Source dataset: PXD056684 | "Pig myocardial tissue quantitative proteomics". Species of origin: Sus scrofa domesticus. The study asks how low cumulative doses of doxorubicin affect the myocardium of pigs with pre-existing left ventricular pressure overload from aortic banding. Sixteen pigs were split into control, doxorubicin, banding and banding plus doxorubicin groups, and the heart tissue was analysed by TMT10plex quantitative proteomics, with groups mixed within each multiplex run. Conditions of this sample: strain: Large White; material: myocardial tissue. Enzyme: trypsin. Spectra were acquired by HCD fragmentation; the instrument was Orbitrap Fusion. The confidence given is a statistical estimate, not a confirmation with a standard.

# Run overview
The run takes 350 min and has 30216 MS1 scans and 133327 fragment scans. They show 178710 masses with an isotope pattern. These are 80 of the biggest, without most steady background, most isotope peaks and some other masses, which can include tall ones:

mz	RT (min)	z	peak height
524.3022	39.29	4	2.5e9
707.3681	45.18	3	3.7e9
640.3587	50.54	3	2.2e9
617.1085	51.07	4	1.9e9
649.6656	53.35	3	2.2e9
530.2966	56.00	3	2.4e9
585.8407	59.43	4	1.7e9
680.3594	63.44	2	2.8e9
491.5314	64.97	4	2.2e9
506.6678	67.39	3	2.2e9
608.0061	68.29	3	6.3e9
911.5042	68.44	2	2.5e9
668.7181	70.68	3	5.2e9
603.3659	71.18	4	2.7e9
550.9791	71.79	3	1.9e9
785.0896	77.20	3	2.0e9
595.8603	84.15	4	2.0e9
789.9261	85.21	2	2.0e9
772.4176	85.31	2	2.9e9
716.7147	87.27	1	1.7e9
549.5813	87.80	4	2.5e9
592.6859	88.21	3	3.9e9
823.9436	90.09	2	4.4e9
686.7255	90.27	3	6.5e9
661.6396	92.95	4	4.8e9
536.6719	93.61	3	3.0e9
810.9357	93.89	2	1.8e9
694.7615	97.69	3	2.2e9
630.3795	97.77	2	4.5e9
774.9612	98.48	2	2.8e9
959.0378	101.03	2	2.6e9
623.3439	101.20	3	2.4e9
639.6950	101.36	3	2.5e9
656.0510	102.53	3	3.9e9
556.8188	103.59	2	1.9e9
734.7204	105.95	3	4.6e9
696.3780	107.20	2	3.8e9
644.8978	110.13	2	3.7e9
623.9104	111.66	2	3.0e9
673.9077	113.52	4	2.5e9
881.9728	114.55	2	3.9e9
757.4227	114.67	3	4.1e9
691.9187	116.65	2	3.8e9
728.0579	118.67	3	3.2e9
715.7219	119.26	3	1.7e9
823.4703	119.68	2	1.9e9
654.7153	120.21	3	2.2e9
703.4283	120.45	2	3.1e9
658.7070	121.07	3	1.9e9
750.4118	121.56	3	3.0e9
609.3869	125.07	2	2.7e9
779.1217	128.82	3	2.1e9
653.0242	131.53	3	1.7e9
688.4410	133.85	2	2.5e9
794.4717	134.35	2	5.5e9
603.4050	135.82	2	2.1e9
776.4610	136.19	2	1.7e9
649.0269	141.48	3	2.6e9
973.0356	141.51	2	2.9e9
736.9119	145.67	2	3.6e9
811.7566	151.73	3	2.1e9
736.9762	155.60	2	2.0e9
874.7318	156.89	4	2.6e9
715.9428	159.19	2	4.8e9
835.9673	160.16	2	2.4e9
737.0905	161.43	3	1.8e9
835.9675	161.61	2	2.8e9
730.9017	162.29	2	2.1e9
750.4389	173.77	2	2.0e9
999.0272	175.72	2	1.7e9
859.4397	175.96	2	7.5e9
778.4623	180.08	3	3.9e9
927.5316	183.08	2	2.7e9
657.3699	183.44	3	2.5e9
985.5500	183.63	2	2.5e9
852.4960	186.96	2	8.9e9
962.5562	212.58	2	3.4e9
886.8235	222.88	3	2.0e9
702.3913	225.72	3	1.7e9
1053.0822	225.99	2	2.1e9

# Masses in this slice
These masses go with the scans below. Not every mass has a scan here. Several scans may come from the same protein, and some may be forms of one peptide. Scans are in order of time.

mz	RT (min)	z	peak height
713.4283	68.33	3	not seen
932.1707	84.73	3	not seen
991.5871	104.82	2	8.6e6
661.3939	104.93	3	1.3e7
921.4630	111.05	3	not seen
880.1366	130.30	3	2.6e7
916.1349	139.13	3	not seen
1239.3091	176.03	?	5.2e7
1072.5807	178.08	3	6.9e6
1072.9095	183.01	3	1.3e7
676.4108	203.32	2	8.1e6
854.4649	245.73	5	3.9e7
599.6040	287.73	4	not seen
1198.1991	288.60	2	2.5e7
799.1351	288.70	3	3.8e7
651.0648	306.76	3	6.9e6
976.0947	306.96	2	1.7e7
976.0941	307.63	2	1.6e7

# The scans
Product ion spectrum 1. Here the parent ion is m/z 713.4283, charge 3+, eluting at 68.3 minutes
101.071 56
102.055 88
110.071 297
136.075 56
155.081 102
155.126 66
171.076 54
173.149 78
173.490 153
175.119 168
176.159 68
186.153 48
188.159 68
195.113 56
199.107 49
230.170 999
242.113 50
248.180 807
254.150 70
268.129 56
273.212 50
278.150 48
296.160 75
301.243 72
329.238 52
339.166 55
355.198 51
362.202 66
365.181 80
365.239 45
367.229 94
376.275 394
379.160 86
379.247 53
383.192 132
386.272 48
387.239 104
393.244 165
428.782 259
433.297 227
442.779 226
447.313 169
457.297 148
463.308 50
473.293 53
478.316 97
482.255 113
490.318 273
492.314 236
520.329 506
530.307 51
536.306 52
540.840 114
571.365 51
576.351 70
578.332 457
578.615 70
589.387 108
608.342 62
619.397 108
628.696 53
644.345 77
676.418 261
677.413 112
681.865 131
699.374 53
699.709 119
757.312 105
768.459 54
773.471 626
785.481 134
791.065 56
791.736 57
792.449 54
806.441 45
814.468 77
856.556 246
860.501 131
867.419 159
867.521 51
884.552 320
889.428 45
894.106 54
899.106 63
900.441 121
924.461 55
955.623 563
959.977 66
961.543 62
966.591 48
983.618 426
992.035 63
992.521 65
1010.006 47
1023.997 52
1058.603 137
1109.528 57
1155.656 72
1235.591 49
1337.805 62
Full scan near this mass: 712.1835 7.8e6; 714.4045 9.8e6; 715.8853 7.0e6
Best match: (tmt)-RLQASVVPPTSPGVSGK(tmt)
Match confidence: 0.99
Competing matches: none found
From: Collagen alpha-3(VI) chain (A0A8D1GXN3)
Annotated peaks: 101.071 -> Q immonium, 230.170 -> whole tag, 242.113 -> internal SPG, 254.150 -> internal PGV, 278.150 -> internal PPT-18, 296.160 -> internal PPT, 376.275 -> y1, 383.192 -> internal PPTS, 386.272 -> b1, 387.239 -> y6^2+, 393.244 -> b5^2+, 433.297 -> y2, 442.779 -> b6^2+, 492.314 -> b7^2+, 520.329 -> y3, 540.840 -> b8^2+, 578.332 -> y10^2+, 619.397 -> y4, 676.418 -> y5, 768.459 -> b5-17, 773.471 -> y6, 785.481 -> b5, 856.556 -> a6, 860.501 -> y7, 867.521 -> b6-17, 884.552 -> b6, 955.623 -> a7, 961.543 -> y8, 966.591 -> b7-17, 983.618 -> b7, 1058.603 -> y9, 1155.656 -> y10

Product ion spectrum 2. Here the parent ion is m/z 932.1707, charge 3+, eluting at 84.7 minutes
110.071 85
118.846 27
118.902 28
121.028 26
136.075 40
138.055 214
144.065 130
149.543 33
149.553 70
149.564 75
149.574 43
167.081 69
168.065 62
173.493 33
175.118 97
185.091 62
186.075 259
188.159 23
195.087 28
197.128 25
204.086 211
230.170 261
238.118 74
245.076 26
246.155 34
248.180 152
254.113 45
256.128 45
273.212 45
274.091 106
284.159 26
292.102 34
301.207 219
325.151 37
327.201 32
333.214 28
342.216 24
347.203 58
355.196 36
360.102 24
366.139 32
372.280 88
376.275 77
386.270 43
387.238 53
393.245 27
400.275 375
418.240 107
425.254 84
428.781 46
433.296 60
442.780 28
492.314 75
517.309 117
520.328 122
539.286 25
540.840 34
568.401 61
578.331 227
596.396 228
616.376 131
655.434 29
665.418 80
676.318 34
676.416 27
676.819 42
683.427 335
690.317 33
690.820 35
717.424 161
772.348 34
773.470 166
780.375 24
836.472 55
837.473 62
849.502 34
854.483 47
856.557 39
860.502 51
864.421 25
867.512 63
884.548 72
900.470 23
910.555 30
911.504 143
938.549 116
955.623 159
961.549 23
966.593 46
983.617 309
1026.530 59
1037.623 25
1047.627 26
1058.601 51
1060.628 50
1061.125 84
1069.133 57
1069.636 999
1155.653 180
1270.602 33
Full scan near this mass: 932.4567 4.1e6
Best match: (tmt)-RLQASVVPPTSPGVSGK(tmt), carrying O-linked sugar of composition HexNAc1Hex1NeuAc1 (+656.228 Da) at an undetermined site
Match confidence: 0.90
Competing matches: none found
From: Collagen alpha-3(VI) chain (A0A8D1GXN3)
Annotated peaks: 138.055 -> HexNAc fragment, 144.065 -> HexNAc fragment, 167.081 -> internal SP-18, 168.065 -> HexNAc-2H2O, 185.091 -> internal SP, 186.075 -> HexNAc-H2O, 197.128 -> internal VP, 204.086 -> HexNAc, 230.170 -> whole tag, 274.091 -> NeuAc-H2O, 292.102 -> NeuAc, 366.139 -> HexHexNAc, 376.275 -> y1, 386.270 -> b1, 387.238 -> y6^2+, 393.245 -> b5^2+, 433.296 -> y2, 442.780 -> b6^2+, 492.314 -> b7^2+, 520.328 -> y3, 540.840 -> b8^2+, 578.331 -> y10^2+, 676.416 -> y5, 773.470 -> y6, 856.557 -> a6, 860.502 -> y7, 884.548 -> b6, 955.623 -> a7, 961.549 -> y8, 966.593 -> b7-17, 983.617 -> b7, 1058.601 -> y9, 1069.636 -> Y0^2+, 1155.653 -> y10

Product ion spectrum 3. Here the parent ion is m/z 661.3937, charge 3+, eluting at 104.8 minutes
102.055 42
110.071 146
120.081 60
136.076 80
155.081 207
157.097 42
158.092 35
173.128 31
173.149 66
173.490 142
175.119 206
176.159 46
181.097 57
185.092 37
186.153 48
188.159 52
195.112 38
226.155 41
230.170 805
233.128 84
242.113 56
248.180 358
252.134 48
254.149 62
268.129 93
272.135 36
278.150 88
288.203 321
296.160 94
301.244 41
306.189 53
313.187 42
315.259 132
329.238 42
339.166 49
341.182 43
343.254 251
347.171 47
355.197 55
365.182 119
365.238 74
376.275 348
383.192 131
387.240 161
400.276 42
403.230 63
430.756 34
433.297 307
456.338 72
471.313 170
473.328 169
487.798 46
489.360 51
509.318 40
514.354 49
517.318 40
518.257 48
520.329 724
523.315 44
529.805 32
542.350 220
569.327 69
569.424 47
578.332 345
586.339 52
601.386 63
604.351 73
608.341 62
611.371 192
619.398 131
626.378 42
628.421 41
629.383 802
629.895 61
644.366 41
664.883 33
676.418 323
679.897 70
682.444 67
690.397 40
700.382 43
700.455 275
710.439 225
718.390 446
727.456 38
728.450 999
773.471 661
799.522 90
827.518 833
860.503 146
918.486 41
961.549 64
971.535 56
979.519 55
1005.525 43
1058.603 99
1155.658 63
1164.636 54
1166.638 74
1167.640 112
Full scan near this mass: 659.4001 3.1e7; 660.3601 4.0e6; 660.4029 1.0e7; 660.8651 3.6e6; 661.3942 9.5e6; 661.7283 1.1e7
Relative to scan 1, this peptide measures about 156.10 Da lighter. Shared peaks include that scan's y5, y6, y6^2+, y7, y8, y9, y10 and y10^2+. Shifted by that mass: scan 1's b5 to 629.383 (b4 here), b6 to 728.450 (b5 here), b7 to 827.518 (b6 here).
Best match: (tmt)-LQASVVPPTSPGVSGK(tmt)
Match confidence: 0.99
Competing matches: none found
From: Collagen alpha-3(VI) chain (A0A8D1GXN3)
Annotated peaks: 155.081 -> internal PG, 157.097 -> internal GV, 185.092 -> internal SP, 195.112 -> internal PP, 230.170 -> whole tag, 242.113 -> internal SPG, 254.149 -> internal PGV, 278.150 -> internal PPT-18, 296.160 -> internal PPT, 315.259 -> a1, 341.182 -> internal SPGV, 343.254 -> b1, 376.275 -> y1, 383.192 -> internal PPTS, 387.240 -> y6^2+, 430.756 -> y7^2+, 433.297 -> y2, 471.313 -> b2, 514.354 -> a3, 520.329 -> y3, 529.805 -> y9^2+, 542.350 -> b3, 569.327 -> y10-18^2+, 578.332 -> y10^2+, 601.386 -> y4-18, 611.371 -> b4-18, 619.398 -> y4, 629.383 -> b4, 676.418 -> y5, 700.455 -> a5, 710.439 -> b5-18, 728.450 -> b5, 773.471 -> y6, 799.522 -> a6, 827.518 -> b6, 860.503 -> y7, 961.549 -> y8, 1058.603 -> y9, 1155.658 -> y10

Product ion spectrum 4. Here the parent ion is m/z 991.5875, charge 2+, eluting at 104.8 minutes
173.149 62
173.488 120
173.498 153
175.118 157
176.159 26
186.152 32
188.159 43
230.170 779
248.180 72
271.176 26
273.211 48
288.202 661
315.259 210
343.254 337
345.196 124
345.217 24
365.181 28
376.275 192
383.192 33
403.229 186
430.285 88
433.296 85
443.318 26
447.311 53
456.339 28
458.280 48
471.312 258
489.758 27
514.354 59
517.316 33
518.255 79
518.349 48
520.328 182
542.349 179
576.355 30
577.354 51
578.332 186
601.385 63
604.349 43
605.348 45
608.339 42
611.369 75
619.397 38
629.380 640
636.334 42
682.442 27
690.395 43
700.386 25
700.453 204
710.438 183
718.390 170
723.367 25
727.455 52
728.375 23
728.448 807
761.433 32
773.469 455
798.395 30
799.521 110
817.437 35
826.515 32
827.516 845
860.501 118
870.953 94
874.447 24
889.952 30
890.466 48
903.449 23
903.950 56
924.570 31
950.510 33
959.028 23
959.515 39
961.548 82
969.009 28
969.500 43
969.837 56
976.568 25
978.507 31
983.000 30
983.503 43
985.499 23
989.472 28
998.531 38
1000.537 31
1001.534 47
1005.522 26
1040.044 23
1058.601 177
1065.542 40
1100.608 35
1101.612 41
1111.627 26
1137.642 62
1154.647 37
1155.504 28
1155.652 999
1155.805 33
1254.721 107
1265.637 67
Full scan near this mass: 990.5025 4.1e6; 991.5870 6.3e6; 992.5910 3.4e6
Same neutral mass as scan 3, in a different charge state and at about the same time. Shared peaks include that scan's y3, y4, y6, y7, y8, y9, y10 and y10^2+.
Best match: (tmt)-LQASVVPPTSPGVSGK(tmt)
Match confidence: 0.99
Competing matches: none found
From: Collagen alpha-3(VI) chain (A0A8D1GXN3)
Annotated peaks: 230.170 -> whole tag, 315.259 -> a1, 343.254 -> b1, 376.275 -> y1, 383.192 -> internal PPTS, 433.296 -> y2, 443.318 -> a2, 471.312 -> b2, 514.354 -> a3, 520.328 -> y3, 542.349 -> b3, 578.332 -> y10^2+, 601.385 -> y4-18, 611.369 -> b4-18, 619.397 -> y4, 629.380 -> b4, 700.453 -> a5, 710.438 -> b5-18, 728.448 -> b5, 773.469 -> y6, 799.521 -> a6, 827.516 -> b6, 860.501 -> y7, 924.570 -> b7, 961.548 -> y8, 1058.601 -> y9, 1137.642 -> y10-18, 1155.652 -> y10, 1254.721 -> y11
Probably co-isolated: (tmt)-ISSSNPYSTVTVDDIR/2 at m/z 992.01, with 175.118 -> y1, 288.202 -> y2, 403.229 -> y3, 430.285 -> b2, 517.316 -> b3, 518.255 -> y4, 604.349 -> b4, 718.390 -> b5, 817.437 -> y7, 978.507 -> b7, 1005.522 -> y9, 1065.542 -> b8, 1265.637 -> y11

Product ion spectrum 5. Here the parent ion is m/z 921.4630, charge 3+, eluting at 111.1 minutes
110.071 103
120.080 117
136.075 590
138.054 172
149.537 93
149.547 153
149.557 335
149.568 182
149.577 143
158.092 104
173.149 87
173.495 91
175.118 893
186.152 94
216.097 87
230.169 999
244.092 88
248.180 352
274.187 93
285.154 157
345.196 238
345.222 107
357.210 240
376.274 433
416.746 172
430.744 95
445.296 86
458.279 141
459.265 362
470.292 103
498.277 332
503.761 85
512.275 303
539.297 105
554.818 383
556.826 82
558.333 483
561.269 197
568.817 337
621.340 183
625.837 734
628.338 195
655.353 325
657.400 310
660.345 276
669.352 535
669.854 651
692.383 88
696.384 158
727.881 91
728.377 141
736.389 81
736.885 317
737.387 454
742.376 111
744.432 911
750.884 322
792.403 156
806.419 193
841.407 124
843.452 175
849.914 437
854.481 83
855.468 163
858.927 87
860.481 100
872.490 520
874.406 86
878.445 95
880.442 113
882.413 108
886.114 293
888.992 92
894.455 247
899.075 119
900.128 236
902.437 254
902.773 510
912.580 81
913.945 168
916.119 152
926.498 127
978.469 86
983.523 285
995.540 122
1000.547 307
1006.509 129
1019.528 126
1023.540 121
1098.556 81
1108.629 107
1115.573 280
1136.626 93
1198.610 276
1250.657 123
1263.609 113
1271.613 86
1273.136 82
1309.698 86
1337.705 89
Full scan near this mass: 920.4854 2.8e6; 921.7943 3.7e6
Best match: (tmt)-TRPEFYLNSYM(ox)DQQSVVNAVR
Match confidence: 0.99
Competing matches: none found
From: Collagen alpha-3(VI) chain (A0A8D1GXN3)
Annotated peaks: 120.080 -> F immonium, 136.075 -> Y immonium, 158.092 -> y1-17, 175.118 -> y1, 216.097 -> internal QS, 230.169 -> whole tag, 244.092 -> internal DQ, 274.187 -> y2, 285.154 -> internal VNA, 345.222 -> y3, 357.210 -> b4^2+, 430.744 -> b5^2+, 459.265 -> y4, 470.292 -> b2-17, 503.761 -> b6-17^2+, 512.275 -> b6^2+, 558.333 -> y5, 568.817 -> b7^2+, 625.837 -> b8^2+, 657.400 -> y6, 660.345 -> b9-18^2+, 669.352 -> b9^2+, 669.854 -> b9^2+ 13C, 696.384 -> b4-17, 742.376 -> b10-17^2+, 744.432 -> y7, 750.884 -> b10^2+, 843.452 -> b5-17, 854.481 -> y8-18, 855.468 -> y8-17, 860.481 -> b5, 872.490 -> y8, 900.128 -> p-64^3+, 983.523 -> y9-17, 995.540 -> a6, 1000.547 -> y9, 1006.509 -> b6-17, 1023.540 -> b6, 1098.556 -> y10-17, 1108.629 -> a7, 1115.573 -> y10, 1136.626 -> b7, 1198.610 -> y11-64, 1250.657 -> b8, 1309.698 -> a9, 1337.705 -> b9

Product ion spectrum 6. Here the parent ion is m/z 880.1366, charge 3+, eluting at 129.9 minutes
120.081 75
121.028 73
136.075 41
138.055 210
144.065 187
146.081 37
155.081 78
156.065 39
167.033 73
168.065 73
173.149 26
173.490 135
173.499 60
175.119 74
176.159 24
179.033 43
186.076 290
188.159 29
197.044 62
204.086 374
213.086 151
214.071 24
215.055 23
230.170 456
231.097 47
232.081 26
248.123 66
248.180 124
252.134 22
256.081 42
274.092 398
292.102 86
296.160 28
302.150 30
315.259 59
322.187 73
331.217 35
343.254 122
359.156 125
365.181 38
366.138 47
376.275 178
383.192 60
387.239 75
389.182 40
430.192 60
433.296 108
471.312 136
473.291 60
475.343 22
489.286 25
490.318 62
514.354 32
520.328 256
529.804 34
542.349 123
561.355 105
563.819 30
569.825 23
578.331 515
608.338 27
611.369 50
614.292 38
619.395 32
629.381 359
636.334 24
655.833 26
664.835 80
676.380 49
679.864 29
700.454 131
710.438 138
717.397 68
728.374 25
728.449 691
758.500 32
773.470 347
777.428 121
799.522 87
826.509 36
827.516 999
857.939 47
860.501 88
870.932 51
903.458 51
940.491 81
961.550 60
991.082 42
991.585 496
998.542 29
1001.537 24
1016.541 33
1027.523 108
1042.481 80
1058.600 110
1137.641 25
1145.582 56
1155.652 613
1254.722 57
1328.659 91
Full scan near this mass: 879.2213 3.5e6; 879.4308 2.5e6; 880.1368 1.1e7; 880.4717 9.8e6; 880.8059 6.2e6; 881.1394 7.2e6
Best match: (tmt)-LQASVVPPTSPGVSGK(tmt) with O-linked sugar of composition HexNAc1Hex1NeuAc1 (+656.228 Da) (unlocalised)
Match confidence: 0.90
Competing matches: none found
From: Collagen alpha-3(VI) chain (A0A8D1GXN3)
Annotated peaks: 138.055 -> HexNAc fragment, 144.065 -> HexNAc fragment, 155.081 -> internal PG, 168.065 -> HexNAc-2H2O, 186.076 -> HexNAc-H2O, 204.086 -> HexNAc, 230.170 -> whole tag, 274.092 -> NeuAc-H2O, 292.102 -> NeuAc, 296.160 -> internal PPT, 315.259 -> a1, 343.254 -> b1, 366.138 -> HexHexNAc, 376.275 -> y1, 383.192 -> internal PPTS, 387.239 -> y6^2+, 433.296 -> y2, 471.312 -> b2, 514.354 -> a3, 520.328 -> y3, 529.804 -> y9^2+, 542.349 -> b3, 578.331 -> y10^2+, 611.369 -> b4-18, 619.395 -> y4, 629.381 -> b4, 700.454 -> a5, 710.438 -> b5-18, 728.449 -> b5, 773.470 -> y6, 799.522 -> a6, 827.516 -> b6, 860.501 -> y7, 961.550 -> y8, 991.585 -> Y0^2+, 1058.600 -> y9, 1137.641 -> y10-18, 1155.652 -> y10, 1254.722 -> y11

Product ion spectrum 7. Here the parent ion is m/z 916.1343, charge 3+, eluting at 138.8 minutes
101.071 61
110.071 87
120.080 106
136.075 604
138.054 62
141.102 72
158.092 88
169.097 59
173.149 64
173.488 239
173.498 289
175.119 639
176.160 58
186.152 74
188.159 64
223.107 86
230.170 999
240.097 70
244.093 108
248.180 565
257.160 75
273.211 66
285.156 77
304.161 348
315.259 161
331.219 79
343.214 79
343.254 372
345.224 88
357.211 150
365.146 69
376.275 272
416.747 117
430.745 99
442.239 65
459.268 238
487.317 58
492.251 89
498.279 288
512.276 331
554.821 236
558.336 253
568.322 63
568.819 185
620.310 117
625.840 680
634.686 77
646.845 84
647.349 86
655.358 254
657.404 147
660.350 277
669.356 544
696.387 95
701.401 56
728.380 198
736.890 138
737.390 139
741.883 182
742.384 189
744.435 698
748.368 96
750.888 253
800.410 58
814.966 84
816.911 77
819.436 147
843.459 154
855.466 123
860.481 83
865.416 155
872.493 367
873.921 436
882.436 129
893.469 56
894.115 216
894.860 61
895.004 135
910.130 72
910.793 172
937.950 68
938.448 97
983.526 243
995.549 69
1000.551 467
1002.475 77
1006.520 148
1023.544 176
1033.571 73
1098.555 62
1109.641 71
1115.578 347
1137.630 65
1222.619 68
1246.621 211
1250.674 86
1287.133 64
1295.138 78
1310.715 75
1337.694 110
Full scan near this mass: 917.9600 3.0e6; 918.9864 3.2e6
Relative to scan 5, this peptide measures about 15.99 Da lighter. Shared peaks include that scan's y3, y4, y5, y6, y7, y8, y9 and y10.
Best match: (tmt)-TRPEFYLNSYMDQQSVVNAVR
Match confidence: 0.99
Competing matches: none found
From: Collagen alpha-3(VI) chain (A0A8D1GXN3)
Annotated peaks: 101.071 -> Q immonium, 120.080 -> F immonium, 136.075 -> Y immonium, 158.092 -> y1-17, 175.119 -> y1, 230.170 -> whole tag, 244.093 -> internal DQ, 257.160 -> y2-17, 285.156 -> internal VNA, 331.219 -> b1, 345.224 -> y3, 357.211 -> b4^2+, 365.146 -> internal NSY, 430.745 -> b5^2+, 442.239 -> y4-17, 459.268 -> y4, 487.317 -> b2, 512.276 -> b6^2+, 558.336 -> y5, 568.819 -> b7^2+, 625.840 -> b8^2+, 657.404 -> y6, 660.350 -> b9-18^2+, 669.356 -> b9^2+, 696.387 -> b4-17, 741.883 -> b10-18^2+, 742.384 -> b10-18^2+ 13C, 744.435 -> y7, 750.888 -> b10^2+, 843.459 -> b5-17, 855.466 -> y8-17, 860.481 -> b5, 865.416 -> b12-17^2+, 872.493 -> y8, 873.921 -> b12^2+, 910.130 -> p-18^3+, 937.950 -> b13^2+, 938.448 -> b13^2+ 13C, 983.526 -> y9-17, 995.549 -> a6, 1000.551 -> y9, 1006.520 -> b6-17, 1023.544 -> b6, 1098.555 -> y10-17, 1115.578 -> y10, 1246.621 -> y11, 1250.674 -> b8, 1337.694 -> b9

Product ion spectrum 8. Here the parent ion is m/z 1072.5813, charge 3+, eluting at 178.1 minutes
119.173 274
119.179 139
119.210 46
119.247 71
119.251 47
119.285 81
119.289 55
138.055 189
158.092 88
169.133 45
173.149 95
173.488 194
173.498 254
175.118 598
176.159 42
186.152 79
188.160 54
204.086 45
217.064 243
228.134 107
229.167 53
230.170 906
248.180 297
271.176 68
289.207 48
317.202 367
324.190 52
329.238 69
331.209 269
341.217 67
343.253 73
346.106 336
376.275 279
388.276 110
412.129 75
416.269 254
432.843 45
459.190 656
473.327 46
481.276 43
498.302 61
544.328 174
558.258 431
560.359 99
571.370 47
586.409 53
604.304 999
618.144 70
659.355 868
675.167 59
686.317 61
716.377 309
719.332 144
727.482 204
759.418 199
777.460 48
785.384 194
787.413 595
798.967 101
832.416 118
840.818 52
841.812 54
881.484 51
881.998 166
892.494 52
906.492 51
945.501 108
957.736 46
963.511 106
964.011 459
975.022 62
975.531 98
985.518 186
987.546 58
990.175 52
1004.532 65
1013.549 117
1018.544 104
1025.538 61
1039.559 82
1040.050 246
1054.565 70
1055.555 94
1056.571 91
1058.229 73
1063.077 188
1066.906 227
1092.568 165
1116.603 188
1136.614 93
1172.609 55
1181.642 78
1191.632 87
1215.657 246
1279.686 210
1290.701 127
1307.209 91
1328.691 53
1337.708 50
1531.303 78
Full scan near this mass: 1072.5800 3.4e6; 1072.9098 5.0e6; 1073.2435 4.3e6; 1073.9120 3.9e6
Best match: (tmt)-SVQNGAPTPVSGEK(tmt)DVVFLIDGSEGVR
Match confidence: 0.99
Competing matches: none found
From: Collagen alpha-3(VI) chain (A0A8D1GXN3)
Annotated peaks: 158.092 -> y1-17, 175.118 -> y1, 230.170 -> whole tag, 289.207 -> a1, 317.202 -> b1, 331.209 -> y3, 388.276 -> a2, 416.269 -> b2, 544.328 -> b3, 604.304 -> y6, 659.355 -> internal GEK(tmt)D, 719.332 -> y7, 832.416 -> y8, 881.998 -> y14^2+, 945.501 -> y9, 963.511 -> b15^2+, 975.022 -> y16^2+, 975.531 -> y16^2+ 13C, 1004.532 -> b16-17^2+, 1018.544 -> y17^2+, 1066.906 -> p-17^3+, 1092.568 -> y10, 1116.603 -> y19^2+, 1191.632 -> y11, 1215.657 -> y21^2+, 1279.686 -> y23^2+, 1290.701 -> y12

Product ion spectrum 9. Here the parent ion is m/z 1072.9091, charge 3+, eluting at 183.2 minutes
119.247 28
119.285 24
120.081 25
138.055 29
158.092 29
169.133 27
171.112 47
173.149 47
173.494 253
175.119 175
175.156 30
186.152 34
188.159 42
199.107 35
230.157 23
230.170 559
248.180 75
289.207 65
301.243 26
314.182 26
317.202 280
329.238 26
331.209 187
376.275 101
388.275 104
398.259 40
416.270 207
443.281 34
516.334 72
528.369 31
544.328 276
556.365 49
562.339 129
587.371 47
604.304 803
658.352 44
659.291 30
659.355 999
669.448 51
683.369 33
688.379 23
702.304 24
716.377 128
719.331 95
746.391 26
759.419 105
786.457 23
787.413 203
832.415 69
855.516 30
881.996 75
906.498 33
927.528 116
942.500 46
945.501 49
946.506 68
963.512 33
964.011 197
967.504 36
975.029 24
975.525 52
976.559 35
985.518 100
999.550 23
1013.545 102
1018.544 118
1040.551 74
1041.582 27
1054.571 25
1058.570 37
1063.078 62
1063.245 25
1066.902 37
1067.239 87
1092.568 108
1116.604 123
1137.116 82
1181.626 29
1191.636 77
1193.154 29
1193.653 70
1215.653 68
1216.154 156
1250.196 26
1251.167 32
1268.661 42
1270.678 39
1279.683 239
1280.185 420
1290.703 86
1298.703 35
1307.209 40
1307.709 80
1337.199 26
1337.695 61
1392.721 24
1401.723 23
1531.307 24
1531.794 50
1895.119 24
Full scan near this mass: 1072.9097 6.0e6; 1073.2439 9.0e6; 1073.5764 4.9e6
Compared with scan 8, the neutral mass is about 0.98 Da heavier. The peaks in common include scan 8's y11, y12, y14^2+, y16^2+, y17^2+, y19^2+, y21^2+ and y23^2+. Moved by the same mass, divided by the ion's charge: scan 8's b15^2+ to 964.011.
Best match: (tmt)-SVQN(deam)GAPTPVSGEK(tmt)DVVFLIDGSEGVR
Match confidence: 0.99
Competing matches: none found
From: Collagen alpha-3(VI) chain (A0A8D1GXN3)
Annotated peaks: 120.081 -> F immonium, 158.092 -> y1-17, 171.112 -> internal PT-28, 175.119 -> y1, 199.107 -> internal PT, 230.170 -> whole tag, 289.207 -> a1, 314.182 -> y3-17, 317.202 -> b1, 331.209 -> y3, 388.275 -> a2, 398.259 -> b2-18, 416.270 -> b2, 516.334 -> a3, 544.328 -> b3, 604.304 -> y6, 659.355 -> b4, 688.379 -> a5, 702.304 -> y7-17, 716.377 -> b5, 719.331 -> y7, 759.419 -> a6, 787.413 -> b6, 832.415 -> y8, 881.996 -> y14^2+, 906.498 -> b14^2+, 945.501 -> y9, 964.011 -> b15^2+, 967.504 -> b8-18, 975.029 -> y16^2+, 975.525 -> y16^2+ 13C, 985.518 -> b8, 1013.545 -> b16^2+, 1018.544 -> y17^2+, 1054.571 -> b17-17^2+, 1063.078 -> b17^2+, 1066.902 -> p-18^3+, 1067.239 -> p-17^3+, 1092.568 -> y10, 1116.604 -> y19^2+, 1181.626 -> b10, 1191.636 -> y11, 1193.154 -> b19^2+, 1193.653 -> b19^2+ 13C, 1215.653 -> y21^2+, 1216.154 -> y21^2+ 13C, 1251.167 -> y22^2+, 1268.661 -> b11, 1270.678 -> y23-18^2+, 1279.683 -> y23^2+, 1280.185 -> y23^2+ 13C, 1290.703 -> y12, 1298.703 -> b21-17^2+, 1307.209 -> b21^2+, 1307.709 -> b21^2+ 13C, 1337.199 -> y24^2+, 1337.695 -> y24^2+ 13C, 1392.721 -> y25-17^2+

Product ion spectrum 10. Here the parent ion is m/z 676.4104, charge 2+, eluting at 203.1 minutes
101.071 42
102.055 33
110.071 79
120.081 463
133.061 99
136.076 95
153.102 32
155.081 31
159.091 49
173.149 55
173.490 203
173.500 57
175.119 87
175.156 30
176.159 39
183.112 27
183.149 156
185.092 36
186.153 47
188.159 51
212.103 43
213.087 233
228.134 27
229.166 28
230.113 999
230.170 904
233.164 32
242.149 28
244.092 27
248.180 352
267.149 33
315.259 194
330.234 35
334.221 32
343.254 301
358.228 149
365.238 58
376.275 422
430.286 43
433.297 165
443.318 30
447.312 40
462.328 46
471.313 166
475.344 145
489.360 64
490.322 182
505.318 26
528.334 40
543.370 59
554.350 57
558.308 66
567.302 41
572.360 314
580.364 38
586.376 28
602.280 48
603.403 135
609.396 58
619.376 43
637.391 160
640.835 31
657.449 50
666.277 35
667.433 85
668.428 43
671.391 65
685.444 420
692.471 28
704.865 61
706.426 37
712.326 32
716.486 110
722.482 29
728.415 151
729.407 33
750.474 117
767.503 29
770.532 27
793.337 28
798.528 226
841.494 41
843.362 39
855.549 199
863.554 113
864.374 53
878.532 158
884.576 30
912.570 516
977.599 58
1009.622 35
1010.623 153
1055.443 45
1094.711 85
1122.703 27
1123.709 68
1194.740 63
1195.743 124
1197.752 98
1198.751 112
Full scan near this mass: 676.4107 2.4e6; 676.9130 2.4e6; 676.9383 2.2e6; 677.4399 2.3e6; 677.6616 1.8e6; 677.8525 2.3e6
Best match: (tmt)-QLTLLGGPIPN
Match confidence: 0.99
Competing matches: none found
From: Collagen alpha-3(VI) chain (A0A8D1GXN3)
Annotated peaks: 101.071 -> Q immonium, 133.061 -> y1, 212.103 -> y2-18, 213.087 -> y2-17, 228.134 -> internal LGG, 230.113 -> y2, 230.170 -> whole tag, 330.234 -> a1, 358.228 -> b1, 443.318 -> a2, 471.313 -> b2, 554.350 -> b3-18, 572.360 -> b3, 657.449 -> a4, 667.433 -> b4-18, 685.444 -> b4, 770.532 -> a5, 798.528 -> b5, 855.549 -> b6, 884.576 -> a7, 912.570 -> b7, 1009.622 -> b8, 1094.711 -> a9, 1122.703 -> b9

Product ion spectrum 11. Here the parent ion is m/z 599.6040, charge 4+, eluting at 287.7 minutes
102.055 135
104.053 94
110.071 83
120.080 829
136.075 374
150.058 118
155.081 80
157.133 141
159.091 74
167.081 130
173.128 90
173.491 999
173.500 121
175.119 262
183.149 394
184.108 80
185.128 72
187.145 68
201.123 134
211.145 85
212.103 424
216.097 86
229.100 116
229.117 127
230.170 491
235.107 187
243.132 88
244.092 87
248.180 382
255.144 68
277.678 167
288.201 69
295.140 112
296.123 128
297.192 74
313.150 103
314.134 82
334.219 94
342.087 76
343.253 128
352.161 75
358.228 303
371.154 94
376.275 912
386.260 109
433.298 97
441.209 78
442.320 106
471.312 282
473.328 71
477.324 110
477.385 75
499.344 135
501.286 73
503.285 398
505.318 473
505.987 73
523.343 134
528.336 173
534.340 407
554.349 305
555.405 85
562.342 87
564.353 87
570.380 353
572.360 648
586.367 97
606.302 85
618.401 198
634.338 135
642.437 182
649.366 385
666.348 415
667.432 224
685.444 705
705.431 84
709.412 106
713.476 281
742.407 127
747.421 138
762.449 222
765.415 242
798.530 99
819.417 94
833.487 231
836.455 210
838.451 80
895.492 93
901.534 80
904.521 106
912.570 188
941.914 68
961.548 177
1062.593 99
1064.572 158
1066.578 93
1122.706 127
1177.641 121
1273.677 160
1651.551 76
Relative to scan 10, the neutral mass is about 1043.58 Da heavier. The peaks in common include that scan's b1, b2, b3, b4, b5, b7 and b9. Moved by the same mass: scan 10's y2 to 1273.677 (y12 here).
Best match: (tmt)-QLTLLGGPIPNTGAALDFVLR
Match confidence: 0.99
Competing matches: none found
From: Collagen alpha-3(VI) chain (A0A8D1GXN3)
Annotated peaks: 120.080 -> F immonium, 175.119 -> y1, 212.103 -> internal GGP, 230.170 -> whole tag, 288.201 -> y2, 295.140 -> internal PNT-18, 313.150 -> internal PNT, 358.228 -> b1, 441.209 -> internal PNTGA, 471.312 -> b2, 534.340 -> y4, 554.349 -> b3-18, 572.360 -> b3, 649.366 -> y5, 667.432 -> b4-18, 685.444 -> b4, 762.449 -> y6, 798.530 -> b5, 833.487 -> y7, 904.521 -> y8, 912.570 -> b7, 961.548 -> y9, 1062.593 -> y10, 1122.706 -> b9, 1273.677 -> y12

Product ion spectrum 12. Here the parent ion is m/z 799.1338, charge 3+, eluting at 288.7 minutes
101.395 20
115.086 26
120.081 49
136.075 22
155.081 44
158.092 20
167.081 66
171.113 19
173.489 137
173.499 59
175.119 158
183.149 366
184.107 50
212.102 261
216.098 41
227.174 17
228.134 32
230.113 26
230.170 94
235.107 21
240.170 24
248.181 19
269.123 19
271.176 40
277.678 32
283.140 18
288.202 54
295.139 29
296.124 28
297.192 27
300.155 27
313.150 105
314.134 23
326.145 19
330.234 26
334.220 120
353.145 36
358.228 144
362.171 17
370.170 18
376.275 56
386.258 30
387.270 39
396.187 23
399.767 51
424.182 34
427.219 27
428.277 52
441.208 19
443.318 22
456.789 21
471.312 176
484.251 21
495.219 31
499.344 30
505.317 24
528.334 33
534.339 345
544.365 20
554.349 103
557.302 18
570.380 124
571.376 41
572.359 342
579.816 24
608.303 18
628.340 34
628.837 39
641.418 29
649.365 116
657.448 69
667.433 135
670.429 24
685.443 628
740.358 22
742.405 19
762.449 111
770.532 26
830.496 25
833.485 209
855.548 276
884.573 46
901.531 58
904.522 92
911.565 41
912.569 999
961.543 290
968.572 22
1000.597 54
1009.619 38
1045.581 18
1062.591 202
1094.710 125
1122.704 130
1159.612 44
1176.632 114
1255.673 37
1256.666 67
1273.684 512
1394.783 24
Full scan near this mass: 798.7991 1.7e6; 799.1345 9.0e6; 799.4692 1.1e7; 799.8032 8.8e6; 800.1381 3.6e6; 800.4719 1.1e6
The same neutral mass as scan 11, in a different charge state. The peaks in common include that scan's y4, y5, y6, y7, y8, y9, y10 and y12.
Best match: (tmt)-QLTLLGGPIPNTGAALDFVLR
Match confidence: 0.99
Competing matches: none found
From: Collagen alpha-3(VI) chain (A0A8D1GXN3)
Annotated peaks: 120.081 -> F immonium, 155.081 -> internal GP, 158.092 -> y1-17, 171.113 -> internal LG, 175.119 -> y1, 184.107 -> internal PN-28, 212.102 -> internal PN, 216.098 -> internal NT, 227.174 -> internal LL, 228.134 -> internal LGG, 230.113 -> internal TGA, 230.170 -> whole tag, 271.176 -> y2-17, 288.202 -> y2, 295.139 -> internal PNT-18, 300.155 -> internal ALD, 313.150 -> internal PNT, 330.234 -> a1, 358.228 -> b1, 362.171 -> internal DFV, 370.170 -> internal PNTG, 387.270 -> y3, 441.208 -> internal PNTGA, 443.318 -> a2, 471.312 -> b2, 534.339 -> y4, 544.365 -> a3, 554.349 -> b3-18, 572.359 -> b3, 579.816 -> y11-18^2+, 628.340 -> y12-18^2+, 628.837 -> y12-17^2+, 649.365 -> y5, 657.448 -> a4, 667.433 -> b4-18, 685.443 -> b4, 762.449 -> y6, 833.485 -> y7, 855.548 -> b6, 884.573 -> a7, 904.522 -> y8, 912.569 -> b7, 961.543 -> y9, 1009.619 -> b8, 1062.591 -> y10, 1094.710 -> a9, 1122.704 -> b9, 1159.612 -> y11-17, 1176.632 -> y11, 1255.673 -> y12-18, 1256.666 -> y12-17, 1273.684 -> y12

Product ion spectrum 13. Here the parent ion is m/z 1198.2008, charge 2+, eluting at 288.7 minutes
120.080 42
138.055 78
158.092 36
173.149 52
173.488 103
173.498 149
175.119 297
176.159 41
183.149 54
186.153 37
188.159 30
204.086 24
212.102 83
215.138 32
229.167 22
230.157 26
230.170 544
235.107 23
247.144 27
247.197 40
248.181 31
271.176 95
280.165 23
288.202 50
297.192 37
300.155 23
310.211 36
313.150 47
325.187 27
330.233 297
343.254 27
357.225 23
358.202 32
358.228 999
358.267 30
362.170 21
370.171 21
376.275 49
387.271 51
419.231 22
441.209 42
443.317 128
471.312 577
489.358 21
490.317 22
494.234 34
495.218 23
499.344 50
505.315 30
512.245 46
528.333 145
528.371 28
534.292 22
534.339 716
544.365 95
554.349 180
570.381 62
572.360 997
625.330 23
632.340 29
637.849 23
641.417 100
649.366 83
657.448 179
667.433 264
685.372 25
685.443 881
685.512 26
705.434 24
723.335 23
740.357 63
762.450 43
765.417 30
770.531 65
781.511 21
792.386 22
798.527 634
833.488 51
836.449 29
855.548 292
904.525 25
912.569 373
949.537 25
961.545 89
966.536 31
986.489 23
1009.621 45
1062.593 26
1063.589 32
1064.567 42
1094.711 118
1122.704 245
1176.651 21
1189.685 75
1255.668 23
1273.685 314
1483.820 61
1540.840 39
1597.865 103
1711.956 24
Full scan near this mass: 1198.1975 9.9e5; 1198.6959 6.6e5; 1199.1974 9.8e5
The same neutral mass as scan 11, in a different charge state. Recurring here: scan 11's y4, y5, y6, y7, y8, y9, y10 and y12.
Best match: (tmt)-QLTLLGGPIPNTGAALDFVLR
Match confidence: 0.99
Competing matches: none found
From: Collagen alpha-3(VI) chain (A0A8D1GXN3)
Annotated peaks: 120.080 -> F immonium, 158.092 -> y1-17, 175.119 -> y1, 212.102 -> internal PN, 215.138 -> internal LT, 230.170 -> whole tag, 247.144 -> internal FV, 271.176 -> y2-17, 288.202 -> y2, 300.155 -> internal ALD, 313.150 -> internal PNT, 325.187 -> internal IPN, 330.233 -> a1, 358.228 -> b1, 362.170 -> internal DFV, 370.171 -> internal PNTG, 387.271 -> y3, 441.209 -> internal PNTGA, 443.317 -> a2, 471.312 -> b2, 512.245 -> internal PNTGAA, 534.339 -> y4, 544.365 -> a3, 554.349 -> b3-18, 572.360 -> b3, 632.340 -> y5-17, 649.366 -> y5, 657.448 -> a4, 667.433 -> b4-18, 685.372 -> y13-17^2+, 685.443 -> b4, 762.450 -> y6, 770.531 -> a5, 798.527 -> b5, 833.488 -> y7, 855.548 -> b6, 904.525 -> y8, 912.569 -> b7, 961.545 -> y9, 1009.621 -> b8, 1062.593 -> y10, 1063.589 -> y10 13C, 1094.711 -> a9, 1122.704 -> b9, 1189.685 -> p-17^2+, 1255.668 -> y12-18, 1273.685 -> y12, 1483.820 -> y14, 1540.840 -> y15, 1597.865 -> y16

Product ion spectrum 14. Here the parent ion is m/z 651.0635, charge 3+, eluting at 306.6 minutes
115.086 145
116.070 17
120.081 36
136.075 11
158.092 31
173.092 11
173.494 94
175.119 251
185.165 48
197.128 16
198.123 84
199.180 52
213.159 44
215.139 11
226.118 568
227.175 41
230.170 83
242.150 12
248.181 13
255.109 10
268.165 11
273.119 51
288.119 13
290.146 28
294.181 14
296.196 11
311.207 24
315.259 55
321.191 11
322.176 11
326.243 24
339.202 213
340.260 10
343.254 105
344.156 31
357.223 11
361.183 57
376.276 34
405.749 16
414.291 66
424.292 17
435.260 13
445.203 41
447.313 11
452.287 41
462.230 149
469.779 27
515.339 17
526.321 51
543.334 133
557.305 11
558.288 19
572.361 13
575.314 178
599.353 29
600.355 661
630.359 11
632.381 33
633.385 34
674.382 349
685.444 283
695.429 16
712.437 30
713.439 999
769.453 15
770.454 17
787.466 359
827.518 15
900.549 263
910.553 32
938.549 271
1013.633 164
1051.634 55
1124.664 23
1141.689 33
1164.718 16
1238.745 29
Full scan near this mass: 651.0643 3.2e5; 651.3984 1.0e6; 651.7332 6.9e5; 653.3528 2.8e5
Best match: (tmt)-IAEGIPQLLIVLTADR
Match confidence: 0.99
Competing matches: none found
From: Collagen alpha-3(VI) chain (A0A8D1GXN3)
Annotated peaks: 158.092 -> y1-17, 173.092 -> internal TA, 175.119 -> y1, 185.165 -> internal IV-28, 197.128 -> internal LT-18, 198.123 -> internal PQ-28, 199.180 -> internal LL-28, 213.159 -> internal IV, 215.139 -> internal LT, 226.118 -> internal PQ, 227.175 -> internal LL, 230.170 -> whole tag, 242.150 -> internal QL, 268.165 -> internal GIP, 273.119 -> y2-17, 288.119 -> internal TAD, 290.146 -> y2, 315.259 -> a1, 326.243 -> internal LIV, 339.202 -> internal IPQ, 340.260 -> internal LLI, 343.254 -> b1, 344.156 -> y3-17, 361.183 -> y3, 414.291 -> b2, 445.203 -> y4-17, 452.287 -> internal IPQL, 462.230 -> y4, 515.339 -> a3, 543.334 -> b3, 557.305 -> y5-18, 558.288 -> y5-17, 572.361 -> a4, 575.314 -> y5, 600.355 -> b4, 674.382 -> y6, 685.444 -> a5, 695.429 -> b5-18, 713.439 -> b5, 769.453 -> y14^2+, 787.466 -> y7, 900.549 -> y8, 910.553 -> a7, 938.549 -> b7, 1013.633 -> y9, 1051.634 -> b8, 1124.664 -> y10-17, 1141.689 -> y10, 1164.718 -> b9, 1238.745 -> y11

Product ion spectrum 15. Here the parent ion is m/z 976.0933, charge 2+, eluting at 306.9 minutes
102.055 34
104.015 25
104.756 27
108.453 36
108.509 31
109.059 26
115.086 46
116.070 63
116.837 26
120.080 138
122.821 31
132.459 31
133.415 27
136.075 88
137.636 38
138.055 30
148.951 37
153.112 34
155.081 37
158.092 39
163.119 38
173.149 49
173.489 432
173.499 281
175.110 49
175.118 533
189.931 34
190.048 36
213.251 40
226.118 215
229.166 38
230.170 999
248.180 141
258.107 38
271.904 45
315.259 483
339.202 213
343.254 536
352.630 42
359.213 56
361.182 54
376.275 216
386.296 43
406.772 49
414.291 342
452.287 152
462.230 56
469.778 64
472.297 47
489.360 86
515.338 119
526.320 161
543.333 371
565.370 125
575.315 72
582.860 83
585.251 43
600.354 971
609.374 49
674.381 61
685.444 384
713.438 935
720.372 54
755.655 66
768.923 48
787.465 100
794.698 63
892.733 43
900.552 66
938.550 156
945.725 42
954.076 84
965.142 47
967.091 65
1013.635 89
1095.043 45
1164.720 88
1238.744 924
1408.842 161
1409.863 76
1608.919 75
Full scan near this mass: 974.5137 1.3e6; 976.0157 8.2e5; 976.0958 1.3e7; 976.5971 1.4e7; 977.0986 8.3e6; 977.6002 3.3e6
The same neutral mass as scan 14, in a different charge state and at about the same time. Shared peaks include scan 14's y3, y4, y5, y6, y7, y8, y9 and y11.
Best match: (tmt)-IAEGIPQLLIVLTADR
Match confidence: 0.99
Competing matches: none found
From: Collagen alpha-3(VI) chain (A0A8D1GXN3)
Annotated peaks: 102.055 -> E immonium, 158.092 -> y1-17, 175.118 -> y1, 226.118 -> internal PQ, 230.170 -> whole tag, 258.107 -> internal AEG, 315.259 -> a1, 339.202 -> internal IPQ, 343.254 -> b1, 361.182 -> y3, 386.296 -> a2, 414.291 -> b2, 452.287 -> internal IPQL, 462.230 -> y4, 515.338 -> a3, 543.333 -> b3, 565.370 -> internal PQLLI, 575.315 -> y5, 600.354 -> b4, 674.381 -> y6, 685.444 -> a5, 713.438 -> b5, 787.465 -> y7, 900.552 -> y8, 938.550 -> b7, 967.091 -> p-18^2+, 1013.635 -> y9, 1164.720 -> b9, 1238.744 -> y11, 1408.842 -> y13, 1608.919 -> y15

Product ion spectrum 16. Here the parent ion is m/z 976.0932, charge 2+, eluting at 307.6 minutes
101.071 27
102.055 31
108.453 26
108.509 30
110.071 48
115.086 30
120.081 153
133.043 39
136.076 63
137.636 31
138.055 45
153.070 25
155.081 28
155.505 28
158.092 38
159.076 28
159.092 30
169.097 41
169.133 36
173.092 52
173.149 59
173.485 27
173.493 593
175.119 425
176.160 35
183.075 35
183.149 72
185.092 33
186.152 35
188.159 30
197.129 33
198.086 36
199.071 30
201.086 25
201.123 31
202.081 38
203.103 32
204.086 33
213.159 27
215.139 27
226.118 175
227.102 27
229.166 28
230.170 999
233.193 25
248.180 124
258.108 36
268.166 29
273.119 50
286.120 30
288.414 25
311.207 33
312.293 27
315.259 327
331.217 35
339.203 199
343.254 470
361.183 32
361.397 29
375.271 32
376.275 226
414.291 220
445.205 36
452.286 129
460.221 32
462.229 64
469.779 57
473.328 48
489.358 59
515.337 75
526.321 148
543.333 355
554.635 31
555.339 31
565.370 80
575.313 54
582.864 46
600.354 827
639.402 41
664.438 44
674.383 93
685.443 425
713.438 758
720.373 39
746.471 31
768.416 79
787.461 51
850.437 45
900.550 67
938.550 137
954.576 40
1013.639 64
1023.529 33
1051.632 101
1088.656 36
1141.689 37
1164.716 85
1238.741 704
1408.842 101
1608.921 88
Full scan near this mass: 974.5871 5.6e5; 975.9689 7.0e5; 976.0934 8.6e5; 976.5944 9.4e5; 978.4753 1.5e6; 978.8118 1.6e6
The same precursor as scan 15. Shared peaks include that scan's y5, y6, y7, y8, y9, y11, y13 and y15.
Best match: (tmt)-IAEGIPQLLIVLTADR
Match confidence: 0.99
Competing matches: none found
From: Collagen alpha-3(VI) chain (A0A8D1GXN3)
Annotated peaks: 101.071 -> Q immonium, 102.055 -> E immonium, 155.081 -> internal TA-18, 158.092 -> y1-17, 173.092 -> internal TA, 175.119 -> y1, 183.075 -> internal AE-18, 197.129 -> internal LT-18, 201.086 -> internal AE, 213.159 -> internal IV, 215.139 -> internal LT, 226.118 -> internal PQ, 230.170 -> whole tag, 258.108 -> internal AEG, 268.166 -> internal GIP, 273.119 -> y2-17, 315.259 -> a1, 339.203 -> internal IPQ, 343.254 -> b1, 361.183 -> y3, 414.291 -> b2, 445.205 -> y4-17, 452.286 -> internal IPQL, 462.229 -> y4, 515.337 -> a3, 543.333 -> b3, 565.370 -> internal PQLLI, 575.313 -> y5, 600.354 -> b4, 664.438 -> internal PQLLIV, 674.383 -> y6, 685.443 -> a5, 713.438 -> b5, 787.461 -> y7, 900.550 -> y8, 938.550 -> b7, 1013.639 -> y9, 1051.632 -> b8, 1141.689 -> y10, 1164.716 -> b9, 1238.741 -> y11, 1408.842 -> y13, 1608.921 -> y15

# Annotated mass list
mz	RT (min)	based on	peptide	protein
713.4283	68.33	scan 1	(tmt)-RLQASVVPPTSPGVSGK(tmt)	Collagen alpha-3(VI) chain (A0A8D1GXN3)
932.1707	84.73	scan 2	(tmt)-RLQASVVPPTSPGVSGK(tmt) with O-linked sugar of composition HexNAc1Hex1NeuAc1 (+656.228 Da); the site is not settled	Collagen alpha-3(VI) chain (A0A8D1GXN3)
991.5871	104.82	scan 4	(tmt)-LQASVVPPTSPGVSGK(tmt)	Collagen alpha-3(VI) chain (A0A8D1GXN3)
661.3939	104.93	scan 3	(tmt)-LQASVVPPTSPGVSGK(tmt)	Collagen alpha-3(VI) chain (A0A8D1GXN3)
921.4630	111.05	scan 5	(tmt)-TRPEFYLNSYM(ox)DQQSVVNAVR	Collagen alpha-3(VI) chain (A0A8D1GXN3)
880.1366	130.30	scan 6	(tmt)-LQASVVPPTSPGVSGK(tmt) with O-linked sugar of composition HexNAc1Hex1NeuAc1 (+656.228 Da); the site is not settled	Collagen alpha-3(VI) chain (A0A8D1GXN3)
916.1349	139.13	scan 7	(tmt)-TRPEFYLNSYMDQQSVVNAVR	Collagen alpha-3(VI) chain (A0A8D1GXN3)
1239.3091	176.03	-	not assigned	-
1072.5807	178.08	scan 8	(tmt)-SVQNGAPTPVSGEK(tmt)DVVFLIDGSEGVR	Collagen alpha-3(VI) chain (A0A8D1GXN3)
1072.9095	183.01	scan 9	(tmt)-SVQN(deam)GAPTPVSGEK(tmt)DVVFLIDGSEGVR	Collagen alpha-3(VI) chain (A0A8D1GXN3)
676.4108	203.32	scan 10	(tmt)-QLTLLGGPIPN	Collagen alpha-3(VI) chain (A0A8D1GXN3)
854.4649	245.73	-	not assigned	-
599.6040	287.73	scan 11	(tmt)-QLTLLGGPIPNTGAALDFVLR	Collagen alpha-3(VI) chain (A0A8D1GXN3)
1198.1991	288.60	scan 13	(tmt)-QLTLLGGPIPNTGAALDFVLR	Collagen alpha-3(VI) chain (A0A8D1GXN3)
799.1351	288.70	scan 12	(tmt)-QLTLLGGPIPNTGAALDFVLR	Collagen alpha-3(VI) chain (A0A8D1GXN3)
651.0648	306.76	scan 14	(tmt)-IAEGIPQLLIVLTADR	Collagen alpha-3(VI) chain (A0A8D1GXN3)
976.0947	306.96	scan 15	(tmt)-IAEGIPQLLIVLTADR	Collagen alpha-3(VI) chain (A0A8D1GXN3)
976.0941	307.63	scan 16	(tmt)-IAEGIPQLLIVLTADR	Collagen alpha-3(VI) chain (A0A8D1GXN3)

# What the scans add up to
- Scans 1, 2, 3, 4, 5, 6, 7, 8, 9, 10, 11, 12, 13, 14, 15 and 16: 7 peptides of Collagen alpha-3(VI) chain (A0A8D1GXN3). These scans cover residues 517-543, 578-619, 630-645 and 717-733 of its 2697 residues.